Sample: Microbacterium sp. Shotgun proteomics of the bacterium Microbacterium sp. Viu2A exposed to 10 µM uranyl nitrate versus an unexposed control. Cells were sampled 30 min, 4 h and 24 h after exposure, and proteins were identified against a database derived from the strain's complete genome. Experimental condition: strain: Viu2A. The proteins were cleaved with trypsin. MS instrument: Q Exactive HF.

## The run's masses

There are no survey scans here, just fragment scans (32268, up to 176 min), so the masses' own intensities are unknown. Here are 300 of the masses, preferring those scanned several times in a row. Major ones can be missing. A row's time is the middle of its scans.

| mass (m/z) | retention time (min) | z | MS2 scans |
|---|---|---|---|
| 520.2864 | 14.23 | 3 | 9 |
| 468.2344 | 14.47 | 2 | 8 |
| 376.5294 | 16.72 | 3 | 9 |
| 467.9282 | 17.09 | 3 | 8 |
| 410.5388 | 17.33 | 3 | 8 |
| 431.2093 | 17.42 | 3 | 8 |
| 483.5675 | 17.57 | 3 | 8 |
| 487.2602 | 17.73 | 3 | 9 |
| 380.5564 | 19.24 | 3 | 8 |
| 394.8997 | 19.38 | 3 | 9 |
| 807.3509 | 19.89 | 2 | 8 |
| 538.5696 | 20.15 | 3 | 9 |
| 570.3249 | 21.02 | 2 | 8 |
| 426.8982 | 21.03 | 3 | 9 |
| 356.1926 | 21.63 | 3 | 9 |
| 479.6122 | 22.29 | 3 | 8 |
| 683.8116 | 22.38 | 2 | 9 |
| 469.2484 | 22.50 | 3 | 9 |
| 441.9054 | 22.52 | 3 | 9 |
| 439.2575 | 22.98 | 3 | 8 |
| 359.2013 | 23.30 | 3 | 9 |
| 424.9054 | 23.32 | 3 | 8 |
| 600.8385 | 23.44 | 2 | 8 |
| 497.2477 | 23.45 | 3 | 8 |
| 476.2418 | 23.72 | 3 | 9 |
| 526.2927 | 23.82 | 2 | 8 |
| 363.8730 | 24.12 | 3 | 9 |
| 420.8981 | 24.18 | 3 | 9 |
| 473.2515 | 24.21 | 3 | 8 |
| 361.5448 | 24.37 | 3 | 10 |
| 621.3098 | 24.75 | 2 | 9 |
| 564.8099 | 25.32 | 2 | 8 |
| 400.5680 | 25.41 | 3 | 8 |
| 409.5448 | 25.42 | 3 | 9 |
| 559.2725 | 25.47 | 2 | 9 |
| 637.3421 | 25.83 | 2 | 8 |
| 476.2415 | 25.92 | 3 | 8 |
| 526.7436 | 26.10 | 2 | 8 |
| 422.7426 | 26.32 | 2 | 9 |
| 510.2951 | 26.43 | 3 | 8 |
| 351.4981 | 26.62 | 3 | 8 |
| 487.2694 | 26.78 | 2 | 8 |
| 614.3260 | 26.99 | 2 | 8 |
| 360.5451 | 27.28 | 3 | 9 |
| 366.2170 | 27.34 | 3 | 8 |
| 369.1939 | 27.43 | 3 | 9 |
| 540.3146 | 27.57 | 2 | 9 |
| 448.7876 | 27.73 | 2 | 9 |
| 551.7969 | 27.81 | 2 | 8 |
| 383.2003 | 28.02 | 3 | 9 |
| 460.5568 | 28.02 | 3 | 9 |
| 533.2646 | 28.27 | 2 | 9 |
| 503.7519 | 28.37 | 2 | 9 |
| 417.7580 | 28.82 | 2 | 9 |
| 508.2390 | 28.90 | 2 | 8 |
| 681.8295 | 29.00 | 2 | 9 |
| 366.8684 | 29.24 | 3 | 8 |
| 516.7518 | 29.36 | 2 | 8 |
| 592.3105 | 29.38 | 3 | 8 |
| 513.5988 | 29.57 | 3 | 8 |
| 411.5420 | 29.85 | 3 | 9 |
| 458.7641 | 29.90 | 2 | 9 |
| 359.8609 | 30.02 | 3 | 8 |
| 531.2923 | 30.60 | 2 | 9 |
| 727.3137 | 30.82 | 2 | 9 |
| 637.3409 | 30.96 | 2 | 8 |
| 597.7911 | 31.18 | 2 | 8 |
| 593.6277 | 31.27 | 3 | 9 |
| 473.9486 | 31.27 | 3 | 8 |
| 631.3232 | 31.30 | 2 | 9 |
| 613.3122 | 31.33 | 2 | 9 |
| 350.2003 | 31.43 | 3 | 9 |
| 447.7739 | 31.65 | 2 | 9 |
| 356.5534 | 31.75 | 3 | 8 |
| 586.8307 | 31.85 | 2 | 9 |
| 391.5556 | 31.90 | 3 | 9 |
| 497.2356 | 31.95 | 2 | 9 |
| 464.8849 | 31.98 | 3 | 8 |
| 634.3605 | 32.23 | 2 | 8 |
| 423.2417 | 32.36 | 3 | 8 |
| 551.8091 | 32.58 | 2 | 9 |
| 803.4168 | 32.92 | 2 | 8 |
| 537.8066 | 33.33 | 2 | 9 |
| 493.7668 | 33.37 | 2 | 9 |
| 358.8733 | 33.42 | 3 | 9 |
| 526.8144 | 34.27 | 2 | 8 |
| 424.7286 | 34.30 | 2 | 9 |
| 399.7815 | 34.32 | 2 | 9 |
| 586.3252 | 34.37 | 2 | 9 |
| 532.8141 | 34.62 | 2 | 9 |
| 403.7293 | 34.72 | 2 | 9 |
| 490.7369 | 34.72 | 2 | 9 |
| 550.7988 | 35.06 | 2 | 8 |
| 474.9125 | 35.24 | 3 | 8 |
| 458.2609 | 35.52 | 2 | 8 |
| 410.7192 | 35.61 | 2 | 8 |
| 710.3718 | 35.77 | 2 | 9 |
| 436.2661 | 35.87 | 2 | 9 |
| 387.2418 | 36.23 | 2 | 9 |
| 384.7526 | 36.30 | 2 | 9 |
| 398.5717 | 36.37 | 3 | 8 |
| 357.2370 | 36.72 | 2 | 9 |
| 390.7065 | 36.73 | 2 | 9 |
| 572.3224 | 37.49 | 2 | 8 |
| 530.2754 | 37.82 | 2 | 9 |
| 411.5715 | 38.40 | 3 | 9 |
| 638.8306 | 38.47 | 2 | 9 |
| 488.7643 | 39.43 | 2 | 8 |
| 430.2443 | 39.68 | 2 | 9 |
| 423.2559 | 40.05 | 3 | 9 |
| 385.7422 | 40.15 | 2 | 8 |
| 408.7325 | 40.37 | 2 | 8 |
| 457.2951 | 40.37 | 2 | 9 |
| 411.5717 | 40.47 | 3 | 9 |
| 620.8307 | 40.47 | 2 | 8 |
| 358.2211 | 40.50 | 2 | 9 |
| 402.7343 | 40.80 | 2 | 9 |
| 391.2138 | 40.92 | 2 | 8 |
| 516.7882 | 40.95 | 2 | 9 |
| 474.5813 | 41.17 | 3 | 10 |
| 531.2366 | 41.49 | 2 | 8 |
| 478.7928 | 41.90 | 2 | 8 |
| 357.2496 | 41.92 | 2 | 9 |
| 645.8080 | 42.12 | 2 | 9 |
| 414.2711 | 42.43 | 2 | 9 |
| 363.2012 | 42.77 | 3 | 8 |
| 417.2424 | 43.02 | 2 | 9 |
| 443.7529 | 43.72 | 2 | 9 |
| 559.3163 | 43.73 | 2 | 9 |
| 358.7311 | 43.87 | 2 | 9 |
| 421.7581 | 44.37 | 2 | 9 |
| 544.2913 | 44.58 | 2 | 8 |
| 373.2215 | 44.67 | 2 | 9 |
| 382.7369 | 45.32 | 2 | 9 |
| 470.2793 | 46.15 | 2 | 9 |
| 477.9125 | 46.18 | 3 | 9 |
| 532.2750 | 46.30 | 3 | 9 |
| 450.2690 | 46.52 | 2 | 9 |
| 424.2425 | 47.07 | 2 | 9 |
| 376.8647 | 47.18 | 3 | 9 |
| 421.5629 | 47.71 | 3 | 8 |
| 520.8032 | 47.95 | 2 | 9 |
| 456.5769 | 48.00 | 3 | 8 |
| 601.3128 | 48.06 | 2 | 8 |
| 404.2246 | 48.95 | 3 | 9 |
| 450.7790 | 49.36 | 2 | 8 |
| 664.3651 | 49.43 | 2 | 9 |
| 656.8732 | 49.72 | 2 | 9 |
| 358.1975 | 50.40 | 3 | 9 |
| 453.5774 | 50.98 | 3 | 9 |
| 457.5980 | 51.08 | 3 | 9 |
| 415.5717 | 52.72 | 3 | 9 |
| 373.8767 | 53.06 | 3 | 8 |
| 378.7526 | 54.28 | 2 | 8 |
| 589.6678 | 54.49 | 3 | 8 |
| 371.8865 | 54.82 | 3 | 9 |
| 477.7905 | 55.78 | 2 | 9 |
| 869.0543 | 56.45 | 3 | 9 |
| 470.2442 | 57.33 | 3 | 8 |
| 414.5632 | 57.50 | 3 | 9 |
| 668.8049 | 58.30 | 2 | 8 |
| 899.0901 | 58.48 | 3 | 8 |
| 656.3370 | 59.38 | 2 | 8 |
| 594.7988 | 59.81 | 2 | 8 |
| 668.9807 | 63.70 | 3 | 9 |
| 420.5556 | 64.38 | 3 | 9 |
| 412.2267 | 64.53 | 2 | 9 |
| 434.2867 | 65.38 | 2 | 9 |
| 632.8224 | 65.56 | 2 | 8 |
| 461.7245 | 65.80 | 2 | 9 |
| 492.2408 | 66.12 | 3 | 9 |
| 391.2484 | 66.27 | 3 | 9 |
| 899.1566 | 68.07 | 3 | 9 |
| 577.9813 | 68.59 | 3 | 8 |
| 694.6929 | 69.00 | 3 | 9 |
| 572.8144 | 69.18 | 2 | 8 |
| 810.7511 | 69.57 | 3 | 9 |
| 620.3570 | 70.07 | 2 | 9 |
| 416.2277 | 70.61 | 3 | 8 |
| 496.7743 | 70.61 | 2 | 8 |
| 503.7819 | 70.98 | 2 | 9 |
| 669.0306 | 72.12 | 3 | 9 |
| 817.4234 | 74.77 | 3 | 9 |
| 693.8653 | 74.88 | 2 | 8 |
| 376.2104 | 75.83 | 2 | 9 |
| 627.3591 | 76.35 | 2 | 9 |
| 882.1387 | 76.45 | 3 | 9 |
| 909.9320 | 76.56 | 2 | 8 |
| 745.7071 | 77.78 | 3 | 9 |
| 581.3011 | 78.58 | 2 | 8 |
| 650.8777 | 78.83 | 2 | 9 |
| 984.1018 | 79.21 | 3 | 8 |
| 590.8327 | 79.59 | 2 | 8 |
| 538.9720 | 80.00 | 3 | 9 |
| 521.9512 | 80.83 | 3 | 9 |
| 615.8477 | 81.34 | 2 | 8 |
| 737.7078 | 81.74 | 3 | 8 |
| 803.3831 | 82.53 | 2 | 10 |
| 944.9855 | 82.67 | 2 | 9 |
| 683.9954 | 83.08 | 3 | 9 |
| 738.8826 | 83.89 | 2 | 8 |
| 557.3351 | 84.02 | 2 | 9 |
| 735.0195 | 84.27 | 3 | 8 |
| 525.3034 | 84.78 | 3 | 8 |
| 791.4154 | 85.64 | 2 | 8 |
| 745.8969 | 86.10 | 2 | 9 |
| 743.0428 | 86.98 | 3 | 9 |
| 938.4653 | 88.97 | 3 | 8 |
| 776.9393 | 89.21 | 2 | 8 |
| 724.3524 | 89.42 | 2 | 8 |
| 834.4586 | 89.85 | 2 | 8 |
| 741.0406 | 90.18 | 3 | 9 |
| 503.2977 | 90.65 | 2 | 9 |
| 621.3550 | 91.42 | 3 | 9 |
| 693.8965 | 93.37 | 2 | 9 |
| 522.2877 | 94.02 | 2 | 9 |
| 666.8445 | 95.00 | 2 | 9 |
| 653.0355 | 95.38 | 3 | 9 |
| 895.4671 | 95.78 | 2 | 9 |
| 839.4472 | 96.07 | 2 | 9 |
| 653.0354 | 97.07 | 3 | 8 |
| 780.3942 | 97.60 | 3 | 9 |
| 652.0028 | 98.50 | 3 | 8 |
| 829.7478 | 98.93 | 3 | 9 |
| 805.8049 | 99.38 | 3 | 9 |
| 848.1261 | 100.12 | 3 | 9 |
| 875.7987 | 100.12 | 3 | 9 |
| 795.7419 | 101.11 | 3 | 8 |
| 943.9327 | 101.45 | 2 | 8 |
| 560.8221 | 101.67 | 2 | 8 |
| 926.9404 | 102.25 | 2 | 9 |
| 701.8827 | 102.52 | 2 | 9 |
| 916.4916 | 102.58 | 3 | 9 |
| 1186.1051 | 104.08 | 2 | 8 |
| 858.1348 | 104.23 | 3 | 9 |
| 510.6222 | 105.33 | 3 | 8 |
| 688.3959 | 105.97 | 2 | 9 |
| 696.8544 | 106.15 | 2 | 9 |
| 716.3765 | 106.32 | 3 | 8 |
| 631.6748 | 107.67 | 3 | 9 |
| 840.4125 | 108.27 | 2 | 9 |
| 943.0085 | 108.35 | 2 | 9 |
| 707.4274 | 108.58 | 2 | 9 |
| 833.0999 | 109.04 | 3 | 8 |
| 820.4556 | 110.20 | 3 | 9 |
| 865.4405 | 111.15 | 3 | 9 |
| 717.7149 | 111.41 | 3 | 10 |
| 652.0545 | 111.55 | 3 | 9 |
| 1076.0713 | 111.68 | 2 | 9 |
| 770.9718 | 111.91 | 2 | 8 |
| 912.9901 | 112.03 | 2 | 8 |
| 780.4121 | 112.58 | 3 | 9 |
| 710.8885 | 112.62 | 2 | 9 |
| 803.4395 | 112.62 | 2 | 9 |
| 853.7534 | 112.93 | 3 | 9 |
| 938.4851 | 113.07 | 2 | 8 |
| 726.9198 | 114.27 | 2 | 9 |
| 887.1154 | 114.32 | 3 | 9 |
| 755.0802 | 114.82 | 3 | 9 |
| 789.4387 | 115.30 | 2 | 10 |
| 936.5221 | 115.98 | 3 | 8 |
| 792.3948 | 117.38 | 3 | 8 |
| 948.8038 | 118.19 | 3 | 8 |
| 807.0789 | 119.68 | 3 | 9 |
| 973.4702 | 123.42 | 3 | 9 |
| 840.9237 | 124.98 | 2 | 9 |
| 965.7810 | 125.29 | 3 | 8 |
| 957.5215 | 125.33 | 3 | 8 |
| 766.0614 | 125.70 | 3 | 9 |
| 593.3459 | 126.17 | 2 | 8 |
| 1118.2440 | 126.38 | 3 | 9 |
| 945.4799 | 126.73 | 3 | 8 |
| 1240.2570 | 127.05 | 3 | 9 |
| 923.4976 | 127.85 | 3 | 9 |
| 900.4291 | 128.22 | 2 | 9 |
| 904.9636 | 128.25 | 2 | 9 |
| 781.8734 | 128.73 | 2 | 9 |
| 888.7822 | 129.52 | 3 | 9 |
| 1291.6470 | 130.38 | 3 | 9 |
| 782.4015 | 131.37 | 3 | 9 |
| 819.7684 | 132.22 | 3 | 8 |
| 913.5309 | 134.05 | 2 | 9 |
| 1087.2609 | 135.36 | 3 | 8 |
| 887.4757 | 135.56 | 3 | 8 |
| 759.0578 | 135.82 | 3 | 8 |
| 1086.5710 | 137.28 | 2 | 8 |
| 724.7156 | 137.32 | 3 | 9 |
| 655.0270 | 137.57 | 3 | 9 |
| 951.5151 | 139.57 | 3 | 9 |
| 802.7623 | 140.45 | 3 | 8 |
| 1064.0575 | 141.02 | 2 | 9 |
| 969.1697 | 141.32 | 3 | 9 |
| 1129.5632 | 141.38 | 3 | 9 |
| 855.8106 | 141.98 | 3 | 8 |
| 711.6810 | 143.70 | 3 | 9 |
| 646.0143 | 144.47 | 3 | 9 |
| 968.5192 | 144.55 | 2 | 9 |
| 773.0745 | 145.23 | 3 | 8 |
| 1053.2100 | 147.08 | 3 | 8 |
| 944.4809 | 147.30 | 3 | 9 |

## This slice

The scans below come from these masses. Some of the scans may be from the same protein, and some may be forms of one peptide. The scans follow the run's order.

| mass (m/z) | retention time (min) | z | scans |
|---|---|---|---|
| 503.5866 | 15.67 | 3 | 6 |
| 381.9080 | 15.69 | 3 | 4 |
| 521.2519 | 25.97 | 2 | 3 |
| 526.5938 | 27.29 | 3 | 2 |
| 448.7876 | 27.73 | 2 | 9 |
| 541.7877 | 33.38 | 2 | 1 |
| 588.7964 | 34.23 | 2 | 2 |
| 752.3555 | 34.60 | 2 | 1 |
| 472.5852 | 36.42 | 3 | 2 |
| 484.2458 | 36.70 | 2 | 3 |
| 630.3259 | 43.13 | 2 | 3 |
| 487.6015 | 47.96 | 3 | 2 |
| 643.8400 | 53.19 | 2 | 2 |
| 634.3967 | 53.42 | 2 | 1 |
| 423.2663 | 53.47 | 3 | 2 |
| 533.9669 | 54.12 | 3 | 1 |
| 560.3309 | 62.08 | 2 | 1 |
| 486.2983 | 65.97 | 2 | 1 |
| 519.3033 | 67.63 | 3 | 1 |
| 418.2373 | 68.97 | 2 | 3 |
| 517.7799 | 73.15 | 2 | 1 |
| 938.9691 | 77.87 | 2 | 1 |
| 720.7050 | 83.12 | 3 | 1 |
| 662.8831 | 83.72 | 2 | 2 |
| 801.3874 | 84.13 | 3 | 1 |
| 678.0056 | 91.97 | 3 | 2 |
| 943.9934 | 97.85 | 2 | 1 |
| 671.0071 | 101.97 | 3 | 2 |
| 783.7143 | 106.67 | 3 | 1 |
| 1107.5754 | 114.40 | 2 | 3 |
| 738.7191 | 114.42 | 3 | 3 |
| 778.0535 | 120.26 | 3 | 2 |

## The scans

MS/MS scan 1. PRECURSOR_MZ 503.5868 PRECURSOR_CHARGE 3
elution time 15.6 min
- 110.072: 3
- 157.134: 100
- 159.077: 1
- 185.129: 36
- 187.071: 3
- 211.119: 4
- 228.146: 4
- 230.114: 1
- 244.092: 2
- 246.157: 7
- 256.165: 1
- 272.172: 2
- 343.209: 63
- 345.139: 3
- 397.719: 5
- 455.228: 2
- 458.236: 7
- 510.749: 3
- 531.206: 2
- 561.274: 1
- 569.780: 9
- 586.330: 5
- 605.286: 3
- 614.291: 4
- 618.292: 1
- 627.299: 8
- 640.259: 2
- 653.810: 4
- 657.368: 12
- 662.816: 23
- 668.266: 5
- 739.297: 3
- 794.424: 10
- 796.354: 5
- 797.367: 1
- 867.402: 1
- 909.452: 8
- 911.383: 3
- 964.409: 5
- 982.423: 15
First choice: ALADTQDHAKDARP
Assignment confidence: near certain, 99%
Protein: NADH:ubiquinone oxidoreductase (MLI01_30250, A0A4Y4BCH9, Microbacterium maritypicum)
Ions assigned:
a2: 157.134
y3: 343.209
b2: 185.129
y12++: 662.816
y6: 657.368
y7: 794.424
y10++: 569.780
y8: 909.452
y11++: 627.299
y4: 458.236
y7++: 397.719
y5: 586.330
y12-H2O++: 653.810
internal AR: 228.146
imm. H: 110.072
internal AD: 187.071
internal DTQ: 345.139
y9-NH3++: 510.749
y2: 272.172
internal QD: 244.092
y8++: 455.228
b3: 256.165
internal TQ: 230.114
internal AD-CO: 159.077
y11-H2O++: 618.292
y10-NH3++: 561.274

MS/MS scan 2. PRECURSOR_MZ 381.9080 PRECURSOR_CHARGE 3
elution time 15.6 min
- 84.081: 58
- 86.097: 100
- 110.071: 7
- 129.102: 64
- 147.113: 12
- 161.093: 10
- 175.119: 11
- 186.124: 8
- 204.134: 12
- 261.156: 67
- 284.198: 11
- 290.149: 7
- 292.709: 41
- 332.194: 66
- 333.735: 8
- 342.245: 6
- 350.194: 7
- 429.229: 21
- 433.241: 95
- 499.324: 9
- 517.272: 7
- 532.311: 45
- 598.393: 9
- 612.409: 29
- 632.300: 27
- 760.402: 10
First choice: KKEIIVTAGGK
Assignment confidence: near certain, 99%
Protein: Acyl-CoA synthetase (F6W70_10425, A0A4Y4B3M0, Microbacterium maritypicum)
Ions assigned:
imm. L/I: 86.097
y5: 433.241
y3: 261.156
y4: 332.194
b2++: 129.102
imm. K-NH3: 84.081
y6: 532.311
b5: 612.409
y1: 147.113
y2: 204.134
b4: 499.324
y2-H2O: 186.124

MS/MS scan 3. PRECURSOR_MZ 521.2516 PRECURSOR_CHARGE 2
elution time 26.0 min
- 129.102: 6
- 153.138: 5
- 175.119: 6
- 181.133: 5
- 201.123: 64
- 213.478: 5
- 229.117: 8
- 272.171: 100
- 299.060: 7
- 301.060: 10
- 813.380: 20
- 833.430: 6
First choice: DIGTGNPDPR
Assignment confidence: very likely, 90%
Protein: Aminotransferase class I/II-fold pyridoxal phosphate-dependent enzyme (F6W70_08660, A0AAD3X787, Microbacterium maritypicum)
Ions assigned:
y2: 272.171
a2: 201.123
y8: 813.380
b2: 229.117
y1: 175.119

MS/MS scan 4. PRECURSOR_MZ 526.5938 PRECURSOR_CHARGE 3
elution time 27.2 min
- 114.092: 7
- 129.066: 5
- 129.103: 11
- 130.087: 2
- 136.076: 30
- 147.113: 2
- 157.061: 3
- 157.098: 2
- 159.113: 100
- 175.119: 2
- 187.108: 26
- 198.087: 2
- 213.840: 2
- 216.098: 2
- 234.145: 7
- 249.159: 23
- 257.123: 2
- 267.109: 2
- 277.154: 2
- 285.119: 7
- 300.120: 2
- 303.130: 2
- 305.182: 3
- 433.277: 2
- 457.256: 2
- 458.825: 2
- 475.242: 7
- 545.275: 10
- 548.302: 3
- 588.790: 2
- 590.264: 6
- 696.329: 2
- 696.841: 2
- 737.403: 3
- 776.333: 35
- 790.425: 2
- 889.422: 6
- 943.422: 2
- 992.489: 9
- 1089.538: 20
First choice: SVAGSSPSDEIDKASK
Assignment confidence: near certain, 99%
Protein: PLDc N-terminal domain-containing protein (PWF71_10270, A0AAJ5SJV6, Microbacterium maritypicum)
Ions assigned:
a2: 159.113
b2: 187.108
y10: 1089.538
y1-H2O: 129.103
y10++: 545.275
y9: 992.489
y2: 234.145
internal AG: 129.066
y5: 548.302
y3: 305.182
y4: 433.277
internal PSD: 300.120
y1: 147.113
y14++: 696.329
y1-NH3: 130.087
internal AGSS: 303.130
y7: 790.425
internal AGS-H2O: 198.087
y11++: 588.790
internal AGS: 216.098
Probably co-isolated: YLGEDHYR (2+), giving y1 175.119, b2 277.154, y3 475.242, y4 590.264, y6 776.333, y7 889.422

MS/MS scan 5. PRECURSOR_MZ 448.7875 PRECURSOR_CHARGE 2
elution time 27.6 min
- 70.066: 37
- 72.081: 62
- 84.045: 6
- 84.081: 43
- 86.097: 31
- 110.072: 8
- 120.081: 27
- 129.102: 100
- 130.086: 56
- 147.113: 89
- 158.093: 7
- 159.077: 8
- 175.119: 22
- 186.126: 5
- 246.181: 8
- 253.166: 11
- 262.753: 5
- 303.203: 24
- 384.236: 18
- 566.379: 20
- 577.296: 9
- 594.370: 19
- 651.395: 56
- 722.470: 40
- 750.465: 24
First choice: IRNPIGVK
Assignment confidence: near certain, 99%
Protein: Phospho-2-dehydro-3-deoxyheptonate aldolase (F6W70_10415, A0A4Y4B7J5, Microbacterium maritypicum)
Ions assigned:
y1-H2O: 129.102
y1: 147.113
imm. V: 72.081
y1-NH3: 130.086
b6: 651.395
imm. K-NH3: 84.081
a7: 722.470
imm. P: 70.066
imm. L/I: 86.097
b7: 750.465
y3: 303.203
a5: 566.379
b5: 594.370
b3: 384.236
b2-NH3: 253.166
y2: 246.181

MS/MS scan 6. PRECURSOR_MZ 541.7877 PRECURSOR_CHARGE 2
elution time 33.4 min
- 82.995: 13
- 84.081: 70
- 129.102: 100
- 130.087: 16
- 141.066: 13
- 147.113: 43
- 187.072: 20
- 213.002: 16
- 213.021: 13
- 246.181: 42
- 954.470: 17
First choice: KFNMQLSSK
Assignment confidence: very likely, 90%
Protein: Low specificity L-threonine aldolase (PWF71_14055, A0AAJ5VA00, Microbacterium maritypicum)
Ions assigned:
y1-H2O: 129.102
imm. K-NH3: 84.081
y1: 147.113
y8: 954.470
y1-NH3: 130.087

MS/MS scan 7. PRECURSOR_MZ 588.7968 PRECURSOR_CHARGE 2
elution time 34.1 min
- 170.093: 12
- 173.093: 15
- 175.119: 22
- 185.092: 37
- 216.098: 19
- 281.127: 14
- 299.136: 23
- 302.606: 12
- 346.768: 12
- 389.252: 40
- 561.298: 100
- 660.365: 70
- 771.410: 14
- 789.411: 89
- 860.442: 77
First choice: GGTTAEVGDTLR
Assignment confidence: near certain, 99%
Protein: DUF11 domain-containing protein (F6W70_02425, A0AAD3X4N1, Microbacterium maritypicum)
Ions assigned:
y5: 561.298
y7: 789.411
y8: 860.442
y6: 660.365
y3: 389.252
b4-H2O: 299.136
y1: 175.119
b3: 216.098
internal TA: 173.093
y7-H2O: 771.410

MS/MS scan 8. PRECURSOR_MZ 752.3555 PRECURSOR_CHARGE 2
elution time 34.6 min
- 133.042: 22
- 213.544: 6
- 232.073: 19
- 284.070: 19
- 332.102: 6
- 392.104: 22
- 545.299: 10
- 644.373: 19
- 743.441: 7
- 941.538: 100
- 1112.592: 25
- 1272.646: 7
First choice: C(cam)AC(cam)GNPTVVATTPR
Assignment confidence: very likely, 90%
Protein: DUF501 domain-containing protein (F6W70_05095, A0AAD3ZZR4, Microbacterium maritypicum)
Ions assigned:
y9: 941.538
y11: 1112.592
b3: 392.104
a1: 133.042
b2: 232.073
y6: 644.373
y5: 545.299
y12: 1272.646
y7: 743.441
internal C(cam)GN: 332.102

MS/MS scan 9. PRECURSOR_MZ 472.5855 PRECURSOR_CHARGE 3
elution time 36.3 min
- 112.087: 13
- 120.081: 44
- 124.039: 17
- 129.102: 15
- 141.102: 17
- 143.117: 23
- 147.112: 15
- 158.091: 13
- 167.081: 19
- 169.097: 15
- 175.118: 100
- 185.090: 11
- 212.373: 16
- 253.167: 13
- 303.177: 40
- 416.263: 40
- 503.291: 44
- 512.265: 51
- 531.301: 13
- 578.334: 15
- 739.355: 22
First choice: EMLRPAGSASLQR
Assignment confidence: very likely, 90%
Protein: Acyl-CoA dehydrogenase family protein (PWF71_15120, A0AAJ6AML4, Microbacterium maritypicum)
Ions assigned:
y1: 175.118
b4-H2O: 512.265
y4: 503.291
y2: 303.177
y3: 416.263
internal PA-CO: 141.102
y11++: 578.334
internal PA: 169.097
imm. R-NH3: 112.087
y1-NH3: 158.091

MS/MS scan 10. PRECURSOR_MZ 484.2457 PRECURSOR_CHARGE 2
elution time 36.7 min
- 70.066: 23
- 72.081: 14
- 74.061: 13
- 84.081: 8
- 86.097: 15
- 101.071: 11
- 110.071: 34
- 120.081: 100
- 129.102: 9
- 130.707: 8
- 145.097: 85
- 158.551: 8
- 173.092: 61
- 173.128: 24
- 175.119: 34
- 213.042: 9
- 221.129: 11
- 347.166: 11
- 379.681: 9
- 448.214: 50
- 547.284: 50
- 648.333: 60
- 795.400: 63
First choice: TAFTVTGDR
Assignment confidence: near certain, 99%
Protein: EfeM/EfeO family lipoprotein (NMQ05_10435, A0ACD4B1M9, Microbacterium maritypicum)
Ions assigned:
imm. F: 120.081
a2: 145.097
y7: 795.400
b2: 173.092
y6: 648.333
y4: 448.214
y5: 547.284
y1: 175.119
imm. V: 72.081
a1: 74.061
y3: 347.166

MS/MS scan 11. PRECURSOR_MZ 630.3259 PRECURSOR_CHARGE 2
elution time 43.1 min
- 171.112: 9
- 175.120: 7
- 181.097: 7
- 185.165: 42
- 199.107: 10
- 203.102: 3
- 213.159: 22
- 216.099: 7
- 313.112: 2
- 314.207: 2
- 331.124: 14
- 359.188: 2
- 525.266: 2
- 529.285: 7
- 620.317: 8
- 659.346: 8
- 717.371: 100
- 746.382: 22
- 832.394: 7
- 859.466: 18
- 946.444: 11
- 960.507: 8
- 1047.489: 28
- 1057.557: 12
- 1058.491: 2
First choice: VLTNDPGTGVMR
Assignment confidence: near certain, 99%
Protein: Urocanate hydratase (hutU, A0AAJ6ANV2, Microbacterium maritypicum)
Ions assigned:
y7: 717.371
a2: 185.165
y10: 1047.489
b2: 213.159
internal TND: 331.124
y9: 946.444
y6: 620.317
internal TN: 216.099
y8: 832.394
y1: 175.120
y7++: 359.188
internal TND-H2O: 313.112
b5-H2O: 525.266
b3: 314.207

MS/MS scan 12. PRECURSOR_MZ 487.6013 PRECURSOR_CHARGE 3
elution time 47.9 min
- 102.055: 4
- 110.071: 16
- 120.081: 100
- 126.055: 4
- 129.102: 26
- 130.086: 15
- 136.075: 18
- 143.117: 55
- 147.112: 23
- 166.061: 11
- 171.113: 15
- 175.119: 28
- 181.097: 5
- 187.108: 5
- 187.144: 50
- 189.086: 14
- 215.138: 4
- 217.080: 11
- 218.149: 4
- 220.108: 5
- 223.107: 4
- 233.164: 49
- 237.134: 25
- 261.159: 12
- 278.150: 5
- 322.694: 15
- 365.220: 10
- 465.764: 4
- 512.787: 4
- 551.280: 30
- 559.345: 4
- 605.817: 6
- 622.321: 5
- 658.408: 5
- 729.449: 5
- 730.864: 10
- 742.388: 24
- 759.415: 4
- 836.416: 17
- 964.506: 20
First choice: FIVHKDVAGEFAK
Assignment confidence: near certain, 99%
Protein: NAD-dependent succinate-semialdehyde dehydrogenase (NMQ05_14295, A0ACD4B3R4, Microbacterium maritypicum)
Ions assigned:
imm. F: 120.081
internal VA-CO: 143.117
a2: 233.164
y5: 551.280
y1-H2O: 129.102
internal VH: 237.134
y1: 147.112
y9: 964.506
y8: 836.416
imm. H: 110.071
internal VA: 171.113
y1-NH3: 130.086
b2: 261.159
y3: 365.220
y6: 622.321
imm. E: 102.055
y2: 218.149

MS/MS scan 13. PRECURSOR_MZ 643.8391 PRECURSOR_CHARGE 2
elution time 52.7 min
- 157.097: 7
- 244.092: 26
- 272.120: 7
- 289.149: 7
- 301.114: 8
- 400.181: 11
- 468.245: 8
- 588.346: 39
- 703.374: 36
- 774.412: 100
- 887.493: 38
First choice: VGDQIADGIATAR
Assignment confidence: near certain, 99%
Protein: ABC transporter ATP-binding protein (F6W70_17170, A0AAD3X0B7, Microbacterium maritypicum)
Ions assigned:
y8: 774.412
y6: 588.346
y9: 887.493
y7: 703.374
internal DQ: 244.092
b4: 400.181
internal GDQ: 301.114
b2: 157.097

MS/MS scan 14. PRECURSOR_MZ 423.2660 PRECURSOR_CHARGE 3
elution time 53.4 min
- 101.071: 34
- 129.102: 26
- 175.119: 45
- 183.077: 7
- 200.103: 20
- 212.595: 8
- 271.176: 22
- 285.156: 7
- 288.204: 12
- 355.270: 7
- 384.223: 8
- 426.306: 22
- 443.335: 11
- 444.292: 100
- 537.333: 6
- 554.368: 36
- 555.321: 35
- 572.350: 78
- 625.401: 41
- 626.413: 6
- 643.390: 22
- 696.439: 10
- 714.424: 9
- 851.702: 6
First choice: KLIAQAAQGVLR
Assignment confidence: near certain, 99%
Protein: NAD-dependent succinate-semialdehyde dehydrogenase (NMQ05_14295, A0ACD4B3R4, Microbacterium maritypicum)
Ions assigned:
y4: 444.292
y5: 572.350
y1: 175.119
b6: 625.401
b5: 554.368
y5-NH3: 555.321
imm. Q: 101.071
y6: 643.390
b4: 426.306
y2-NH3: 271.176
internal AQ: 200.103
y2: 288.204
b7: 696.439
y7: 714.424
internal IAQA: 384.223
b3: 355.270
internal QGV: 285.156
b5-NH3: 537.333

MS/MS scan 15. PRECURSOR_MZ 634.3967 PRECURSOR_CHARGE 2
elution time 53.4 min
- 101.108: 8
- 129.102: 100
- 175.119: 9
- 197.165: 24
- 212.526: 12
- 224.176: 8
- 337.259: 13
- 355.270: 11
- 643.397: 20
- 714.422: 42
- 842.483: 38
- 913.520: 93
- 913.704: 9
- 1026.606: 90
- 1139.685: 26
The same neutral mass as scan 14, in a different charge state and at about the same time. Recurring here: scan 14's b3, y1 and y7.
First choice: KLIAQAAQGVLR
Assignment confidence: near certain, 99%
Protein: NAD-dependent succinate-semialdehyde dehydrogenase (NMQ05_14295, A0ACD4B3R4, Microbacterium maritypicum)
Ions assigned:
y9: 913.520
y10: 1026.606
y7: 714.422
y8: 842.483
y11: 1139.685
b3-H2O: 337.259
b3: 355.270
y1: 175.119
a1: 101.108
b2-H2O: 224.176

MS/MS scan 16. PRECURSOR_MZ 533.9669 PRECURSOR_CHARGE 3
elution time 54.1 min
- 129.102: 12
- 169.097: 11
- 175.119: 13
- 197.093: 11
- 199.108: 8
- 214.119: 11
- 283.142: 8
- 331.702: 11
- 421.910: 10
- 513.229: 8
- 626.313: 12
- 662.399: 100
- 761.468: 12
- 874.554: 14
First choice: VNPTQDALVPVYKR
Assignment confidence: very likely, 90%
Protein: Aldehyde dehydrogenase family protein (PWF71_02955, A0AAJ5VCD5, Microbacterium maritypicum)
Ions assigned:
y5: 662.399
y7: 874.554
y1: 175.119
internal PTQDAL: 626.313
y6: 761.468
b2: 214.119
y5++: 331.702
b2-NH3: 197.093
internal PTQDA: 513.229
internal PT: 199.108

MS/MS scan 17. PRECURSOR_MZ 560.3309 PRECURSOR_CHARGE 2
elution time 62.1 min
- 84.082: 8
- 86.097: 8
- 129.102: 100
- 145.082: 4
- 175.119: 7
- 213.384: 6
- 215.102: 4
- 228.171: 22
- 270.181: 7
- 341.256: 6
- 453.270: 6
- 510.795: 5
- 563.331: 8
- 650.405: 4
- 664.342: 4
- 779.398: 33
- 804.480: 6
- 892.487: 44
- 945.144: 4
First choice: VKITDFGIAR
Assignment confidence: near certain, 99%
Protein: non-specific serine/threonine protein kinase (PWF71_00155, A0AAJ6AND4, Microbacterium maritypicum)
Ions assigned:
y8: 892.487
y7: 779.398
b2: 228.171
y5: 563.331
imm. L/I: 86.097
imm. K-NH3: 84.082
y1: 175.119
b3: 341.256
y9++: 510.795

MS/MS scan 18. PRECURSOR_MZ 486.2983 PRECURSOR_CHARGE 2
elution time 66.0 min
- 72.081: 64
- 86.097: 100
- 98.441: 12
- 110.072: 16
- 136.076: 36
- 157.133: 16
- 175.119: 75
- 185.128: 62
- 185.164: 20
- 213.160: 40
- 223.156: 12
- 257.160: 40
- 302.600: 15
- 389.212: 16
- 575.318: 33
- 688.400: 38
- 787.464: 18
First choice: IAVLESALR
Assignment confidence: near certain, 99%
Protein: MerR family transcriptional regulator (F6W70_00850, A0AAD3X3X0, Microbacterium maritypicum)
Ions assigned:
imm. L/I: 86.097
y1: 175.119
imm. V: 72.081
b2: 185.128
internal VL: 213.160
y6: 688.400
y5: 575.318
internal VL-CO: 185.164
y7: 787.464
a2: 157.133

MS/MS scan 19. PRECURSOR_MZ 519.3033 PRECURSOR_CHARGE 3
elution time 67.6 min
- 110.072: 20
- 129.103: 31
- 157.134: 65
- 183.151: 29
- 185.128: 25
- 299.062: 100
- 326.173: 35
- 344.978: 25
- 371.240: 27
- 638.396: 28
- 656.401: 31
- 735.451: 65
First choice: ALASLHEVPGPIPVR
Assignment confidence: very likely, 90%
Protein: N-acylneuraminate cytidylyltransferase (PWF71_13990, A0AAJ5V9Z2, Microbacterium maritypicum)
Ions assigned:
a2: 157.134
y7: 735.451
internal EVP: 326.173
y6: 638.396
y3: 371.240
b2: 185.128
imm. H: 110.072

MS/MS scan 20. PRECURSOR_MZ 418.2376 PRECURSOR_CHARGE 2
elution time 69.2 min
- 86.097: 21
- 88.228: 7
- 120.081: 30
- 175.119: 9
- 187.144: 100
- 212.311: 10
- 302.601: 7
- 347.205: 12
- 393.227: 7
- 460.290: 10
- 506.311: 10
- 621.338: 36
First choice: TIDIFAR
Assignment confidence: near certain, 99%
Protein: Aminopeptidase (MLI01_27680, A0A4Y4BD97, Microbacterium maritypicum)
Ions assigned:
a2: 187.144
y5: 621.338
imm. F: 120.081
imm. L/I: 86.097
y4: 506.311
y1: 175.119
y3: 393.227

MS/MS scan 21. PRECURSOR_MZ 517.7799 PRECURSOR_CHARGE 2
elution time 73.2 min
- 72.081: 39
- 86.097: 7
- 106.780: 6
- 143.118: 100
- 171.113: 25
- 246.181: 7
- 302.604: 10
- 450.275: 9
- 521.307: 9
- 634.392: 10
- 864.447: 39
First choice: AVDDLAGFVK
Assignment confidence: near certain, 99%
Protein: Peptidase E (PWF71_00755, A0AAJ5VBI9, Microbacterium maritypicum)
Ions assigned:
a2: 143.118
y8: 864.447
imm. V: 72.081
b2: 171.113
y6: 634.392
y4: 450.275
y5: 521.307
y2: 246.181
imm. L/I: 86.097

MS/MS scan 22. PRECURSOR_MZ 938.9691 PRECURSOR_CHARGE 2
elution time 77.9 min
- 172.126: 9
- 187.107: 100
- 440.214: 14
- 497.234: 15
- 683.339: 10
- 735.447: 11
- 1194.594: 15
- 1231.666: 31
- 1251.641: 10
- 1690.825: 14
First choice: TGADDPKPLEAVGPLGGDPA
Assignment confidence: toss-up, 60%
Protein: Nitrate reductase (F6W70_11625, A0AAD3X235, Microbacterium maritypicum), if the peptide is right
Ions assigned:
y2: 187.107
b12: 1194.594
internal PLGGD: 440.214
b18: 1690.825
b13: 1251.641
y8: 683.339

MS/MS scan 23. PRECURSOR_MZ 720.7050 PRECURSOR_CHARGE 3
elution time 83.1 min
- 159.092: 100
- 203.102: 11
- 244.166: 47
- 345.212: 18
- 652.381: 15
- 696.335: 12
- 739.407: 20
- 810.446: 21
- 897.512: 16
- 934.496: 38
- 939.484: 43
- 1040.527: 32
First choice: KFTILDSEWTEASGHLTPK
Assignment confidence: very likely, 90%
Protein: Acyl-CoA synthetase (F6W70_10425, A0A4Y4B3M0, Microbacterium maritypicum)
Ions assigned:
imm. W: 159.092
y2: 244.166
y9: 939.484
b8: 934.496
y10: 1040.527
y8: 810.446
y7: 739.407
y3: 345.212
y6: 652.381

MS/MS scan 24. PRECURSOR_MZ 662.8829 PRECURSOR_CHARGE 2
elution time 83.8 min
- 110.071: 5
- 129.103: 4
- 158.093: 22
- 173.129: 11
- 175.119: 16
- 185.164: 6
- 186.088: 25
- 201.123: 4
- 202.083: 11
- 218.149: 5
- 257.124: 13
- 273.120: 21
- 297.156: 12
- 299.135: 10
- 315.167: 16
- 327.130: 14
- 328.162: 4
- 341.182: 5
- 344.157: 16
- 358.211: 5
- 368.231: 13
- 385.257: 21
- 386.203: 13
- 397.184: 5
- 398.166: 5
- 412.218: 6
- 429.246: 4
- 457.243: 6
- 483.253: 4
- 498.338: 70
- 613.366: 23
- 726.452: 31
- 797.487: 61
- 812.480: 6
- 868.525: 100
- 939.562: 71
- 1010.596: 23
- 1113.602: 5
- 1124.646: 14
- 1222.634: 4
First choice: LSNAAAALDLPLR
Assignment confidence: near certain, 99%
Protein: Low specificity L-threonine aldolase (PWF71_14055, A0AAJ5VA00, Microbacterium maritypicum)
Ions assigned:
y8: 868.525
y9: 939.562
y4: 498.338
y7: 797.487
y6: 726.452
internal NA: 186.088
y10: 1010.596
y5: 613.366
y1-NH3: 158.093
internal SNA: 273.120
y3: 385.257
b3: 315.167
y1: 175.119
internal SNAA: 344.157
y11: 1124.646
y3-NH3: 368.231
internal NAA: 257.124
b4: 386.203
b3-H2O: 297.156
a2: 173.129
internal SN: 202.083
b5: 457.243
a4: 358.211
b2: 201.123
a5: 429.246
internal NAAA: 328.162

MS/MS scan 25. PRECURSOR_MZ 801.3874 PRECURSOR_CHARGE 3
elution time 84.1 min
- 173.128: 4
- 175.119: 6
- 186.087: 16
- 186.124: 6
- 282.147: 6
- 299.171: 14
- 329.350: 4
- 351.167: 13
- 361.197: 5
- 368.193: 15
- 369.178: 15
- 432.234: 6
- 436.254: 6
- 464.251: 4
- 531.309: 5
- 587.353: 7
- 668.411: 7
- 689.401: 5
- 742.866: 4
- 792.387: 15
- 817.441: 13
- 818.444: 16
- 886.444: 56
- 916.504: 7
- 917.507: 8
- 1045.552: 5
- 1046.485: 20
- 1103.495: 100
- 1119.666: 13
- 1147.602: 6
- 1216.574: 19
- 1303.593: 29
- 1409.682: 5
First choice: no peptide assigned
Several fragments fit a peptide of similar m/z: QGLSIGC(cam)PEEVAWR (2+), giving y1 175.119, b2 186.087, b3 299.171, y2 361.197, y3 432.234, y7 886.444, y9 1103.495, y10 1216.574

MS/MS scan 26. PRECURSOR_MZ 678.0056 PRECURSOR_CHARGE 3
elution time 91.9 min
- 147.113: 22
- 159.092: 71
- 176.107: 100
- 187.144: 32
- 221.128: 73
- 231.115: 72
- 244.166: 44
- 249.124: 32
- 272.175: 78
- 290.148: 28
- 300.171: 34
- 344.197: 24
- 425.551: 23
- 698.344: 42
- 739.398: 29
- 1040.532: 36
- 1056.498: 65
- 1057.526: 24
Against scan 23, the neutral mass is about 128.10 Da lighter. The peaks in common include scan 23's y2, y7 and y10.
First choice: FTILDSEWTEASGHLTPK
Assignment confidence: very likely, 90%
Protein: Acyl-CoA synthetase (F6W70_10425, A0A4Y4B3M0, Microbacterium maritypicum)
Ions assigned:
a2: 221.128
b2-H2O: 231.115
imm. W: 159.092
y2: 244.166
y10: 1040.532
b2: 249.124
y7: 739.398
b3-H2O: 344.197
y1: 147.113

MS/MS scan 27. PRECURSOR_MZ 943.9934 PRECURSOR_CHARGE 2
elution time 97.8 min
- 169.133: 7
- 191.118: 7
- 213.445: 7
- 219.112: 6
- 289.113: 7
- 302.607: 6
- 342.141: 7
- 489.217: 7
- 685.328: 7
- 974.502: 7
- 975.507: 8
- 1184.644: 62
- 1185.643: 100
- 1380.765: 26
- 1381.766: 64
First choice: AFSGGSPVPLTAQELAWR
Assignment confidence: toss-up, 60%
Protein: NADP-dependent oxidoreductase (F6W70_04460, A0AAD3ZZ67, Microbacterium maritypicum), if the peptide is right
Ions assigned:
y10: 1184.644
y12: 1380.765
y8 M+1: 975.507
b6-H2O: 489.217
b8-H2O: 685.328
y8: 974.502
internal SGGS: 289.113
a2: 191.118
b2: 219.112

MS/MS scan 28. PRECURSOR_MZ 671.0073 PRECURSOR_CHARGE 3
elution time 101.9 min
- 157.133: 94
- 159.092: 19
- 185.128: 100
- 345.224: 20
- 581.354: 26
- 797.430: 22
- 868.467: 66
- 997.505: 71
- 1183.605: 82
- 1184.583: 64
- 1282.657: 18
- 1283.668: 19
First choice: IAIGGMGEVWEATDHVIGR
Assignment confidence: very likely, 90%
Protein: non-specific serine/threonine protein kinase (PWF71_00155, A0AAJ6AND4, Microbacterium maritypicum)
Ions assigned:
b2: 185.128
a2: 157.133
y10: 1183.605
y9: 997.505
y8: 868.467
y5: 581.354
y7: 797.430
y3: 345.224
y11 M+1: 1283.668
imm. W: 159.092
y11: 1282.657

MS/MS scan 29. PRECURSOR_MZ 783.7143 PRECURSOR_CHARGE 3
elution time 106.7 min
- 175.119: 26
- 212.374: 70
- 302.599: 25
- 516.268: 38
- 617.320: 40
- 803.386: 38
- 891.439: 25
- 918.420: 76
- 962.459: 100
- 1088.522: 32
First choice: IDYREVDAVAEGLDWTGFHR
Assignment confidence: very likely, 90%
Protein: EfeM/EfeO family lipoprotein (NMQ05_10435, A0ACD4B1M9, Microbacterium maritypicum)
Ions assigned:
b8: 962.459
y7: 918.420
y5: 617.320
y4: 516.268
y6: 803.386
y9: 1088.522
y1: 175.119

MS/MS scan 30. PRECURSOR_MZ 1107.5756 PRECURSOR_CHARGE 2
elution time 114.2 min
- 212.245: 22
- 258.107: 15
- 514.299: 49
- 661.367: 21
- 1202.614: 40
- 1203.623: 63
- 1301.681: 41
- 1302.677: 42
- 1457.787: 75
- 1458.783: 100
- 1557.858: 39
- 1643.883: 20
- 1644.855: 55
First choice: EAGEALSVGVVGNAAEVFPELR
Assignment confidence: very likely, 90%
Protein: Urocanate hydratase (hutU, A0AAJ6ANV2, Microbacterium maritypicum)
Ions assigned:
y14 M+1: 1458.783
y14: 1457.787
y4: 514.299
y12 M+1: 1302.677
y12: 1301.681
y11: 1202.614
y5: 661.367
y16: 1643.883
b3: 258.107

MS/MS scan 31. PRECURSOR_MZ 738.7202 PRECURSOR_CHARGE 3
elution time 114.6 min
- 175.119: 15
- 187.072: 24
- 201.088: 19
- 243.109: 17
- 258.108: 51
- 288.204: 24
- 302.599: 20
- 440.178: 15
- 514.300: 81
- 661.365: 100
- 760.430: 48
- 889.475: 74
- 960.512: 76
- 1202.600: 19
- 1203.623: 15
The same neutral mass as scan 30, at another charge and at about the same time. The peaks in common include that scan's b3, y4, y5 and y11.
First choice: EAGEALSVGVVGNAAEVFPELR
Assignment confidence: very likely, 90%
Protein: Urocanate hydratase (hutU, A0AAJ6ANV2, Microbacterium maritypicum)
Ions assigned:
y5: 661.365
y4: 514.300
y8: 960.512
y7: 889.475
b3: 258.108
y6: 760.430
internal GE: 187.072
y2: 288.204
y11: 1202.600
b2: 201.088
internal GNA: 243.109
b5-H2O: 440.178
y1: 175.119

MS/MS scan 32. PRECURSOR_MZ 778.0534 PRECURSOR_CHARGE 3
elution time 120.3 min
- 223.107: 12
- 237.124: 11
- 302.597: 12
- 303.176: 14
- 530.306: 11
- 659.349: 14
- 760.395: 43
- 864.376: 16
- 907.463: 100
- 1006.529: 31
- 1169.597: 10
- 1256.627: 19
First choice: LANDTEYGLVSYVFTENLQR
Assignment confidence: very likely, 90%
Protein: NAD-dependent succinate-semialdehyde dehydrogenase (NMQ05_14295, A0ACD4B3R4, Microbacterium maritypicum)
Ions assigned:
y7: 907.463
y6: 760.395
y8: 1006.529
y10: 1256.627
b8: 864.376
y5: 659.349
y2: 303.176
y4: 530.306
y9: 1169.597

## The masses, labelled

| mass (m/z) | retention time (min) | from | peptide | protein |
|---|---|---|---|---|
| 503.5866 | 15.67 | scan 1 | ALADTQDHAKDARP | NADH:ubiquinone oxidoreductase (A0A4Y4BCH9) |
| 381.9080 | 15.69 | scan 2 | KKEIIVTAGGK | Acyl-CoA synthetase (A0A4Y4B3M0) |
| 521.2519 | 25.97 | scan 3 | DIGTGNPDPR | Aminotransferase class I/II-fold pyridoxal phosphate-dependent enzyme (A0AAD3X787) |
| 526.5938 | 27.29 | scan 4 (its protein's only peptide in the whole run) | SVAGSSPSDEIDKASK | PLDc N-terminal domain-containing protein (A0AAJ5SJV6) (rests on one peptide) |
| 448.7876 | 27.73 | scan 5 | IRNPIGVK | Phospho-2-dehydro-3-deoxyheptonate aldolase (A0A4Y4B7J5) |
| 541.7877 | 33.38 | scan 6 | KFNMQLSSK | Low specificity L-threonine aldolase (A0AAJ5VA00) |
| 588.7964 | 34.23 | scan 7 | GGTTAEVGDTLR | DUF11 domain-containing protein (A0AAD3X4N1) |
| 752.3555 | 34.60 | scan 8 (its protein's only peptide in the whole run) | C(cam)AC(cam)GNPTVVATTPR | DUF501 domain-containing protein (A0AAD3ZZR4) (rests on one peptide) |
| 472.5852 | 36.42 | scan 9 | EMLRPAGSASLQR | Acyl-CoA dehydrogenase family protein (A0AAJ6AML4) |
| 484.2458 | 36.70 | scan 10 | TAFTVTGDR | EfeM/EfeO family lipoprotein (A0ACD4B1M9) |
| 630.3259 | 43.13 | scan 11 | VLTNDPGTGVMR | hutU |
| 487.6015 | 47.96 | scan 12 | FIVHKDVAGEFAK | NAD-dependent succinate-semialdehyde dehydrogenase (A0ACD4B3R4) |
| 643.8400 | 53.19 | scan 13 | VGDQIADGIATAR | ABC transporter ATP-binding protein (A0AAD3X0B7) |
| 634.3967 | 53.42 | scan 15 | KLIAQAAQGVLR | NAD-dependent succinate-semialdehyde dehydrogenase (A0ACD4B3R4) |
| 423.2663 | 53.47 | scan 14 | KLIAQAAQGVLR | NAD-dependent succinate-semialdehyde dehydrogenase (A0ACD4B3R4) |
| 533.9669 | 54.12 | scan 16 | VNPTQDALVPVYKR | Aldehyde dehydrogenase family protein (A0AAJ5VCD5) |
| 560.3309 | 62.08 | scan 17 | VKITDFGIAR | non-specific serine/threonine protein kinase (A0AAJ6AND4) |
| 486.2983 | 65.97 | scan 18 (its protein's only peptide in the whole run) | IAVLESALR | MerR family transcriptional regulator (A0AAD3X3X0) (rests on one peptide) |
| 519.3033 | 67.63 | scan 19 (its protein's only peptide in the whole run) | ALASLHEVPGPIPVR | N-acylneuraminate cytidylyltransferase (A0AAJ5V9Z2) (rests on one peptide) |
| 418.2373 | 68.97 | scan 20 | TIDIFAR | Aminopeptidase (A0A4Y4BD97) |
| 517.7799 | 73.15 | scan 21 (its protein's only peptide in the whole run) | AVDDLAGFVK | Peptidase E (A0AAJ5VBI9) (rests on one peptide) |
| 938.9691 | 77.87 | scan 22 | TGADDPKPLEAVGPLGGDPA (uncertain) | Nitrate reductase (A0AAD3X235), if the peptide is right |
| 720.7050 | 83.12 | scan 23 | KFTILDSEWTEASGHLTPK | Acyl-CoA synthetase (A0A4Y4B3M0) |
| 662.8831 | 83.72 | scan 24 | LSNAAAALDLPLR | Low specificity L-threonine aldolase (A0AAJ5VA00) |
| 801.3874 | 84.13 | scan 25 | no label | - |
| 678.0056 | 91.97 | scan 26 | FTILDSEWTEASGHLTPK | Acyl-CoA synthetase (A0A4Y4B3M0) |
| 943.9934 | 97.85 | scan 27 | AFSGGSPVPLTAQELAWR (uncertain) | NADP-dependent oxidoreductase (A0AAD3ZZ67), if the peptide is right |
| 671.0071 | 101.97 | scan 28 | IAIGGMGEVWEATDHVIGR | non-specific serine/threonine protein kinase (A0AAJ6AND4) |
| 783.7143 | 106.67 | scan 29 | IDYREVDAVAEGLDWTGFHR | EfeM/EfeO family lipoprotein (A0ACD4B1M9) |
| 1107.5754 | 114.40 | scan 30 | EAGEALSVGVVGNAAEVFPELR | hutU |
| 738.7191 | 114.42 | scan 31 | EAGEALSVGVVGNAAEVFPELR | hutU |
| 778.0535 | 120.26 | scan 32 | LANDTEYGLVSYVFTENLQR | NAD-dependent succinate-semialdehyde dehydrogenase (A0ACD4B3R4) |

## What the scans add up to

- Scans 2, 23 and 26: 3 peptides of Acyl-CoA synthetase (F6W70_10425, A0A4Y4B3M0, Microbacterium maritypicum). These scans cover residues 461-471 and 559-577 of its 610 residues.
- Scans 6 and 24: 2 peptides of Low specificity L-threonine aldolase (PWF71_14055, A0AAJ5VA00, Microbacterium maritypicum). These scans cover residues 181-193 and 235-243 of its 355 residues.
- Scans 10 and 29: 2 peptides of EfeM/EfeO family lipoprotein (NMQ05_10435, A0ACD4B1M9, Microbacterium maritypicum). These scans cover residues 121-129 and 205-224 of its 410 residues.
- Scans 11, 30 and 31: 2 peptides of Urocanate hydratase (hutU, A0AAJ6ANV2, Microbacterium maritypicum). These scans cover residues 231-252 and 520-531 of its 554 residues.
- Scans 12, 14, 15 and 32: 3 peptides of NAD-dependent succinate-semialdehyde dehydrogenase (NMQ05_14295, A0ACD4B3R4, Microbacterium maritypicum). These scans cover residues 245-256, 300-312 and 411-430 of its 488 residues.
- Scans 17 and 28: 2 peptides of non-specific serine/threonine protein kinase (PWF71_00155, A0AAJ6AND4, Microbacterium maritypicum). These scans cover residues 19-37 and 150-159 of its 577 residues.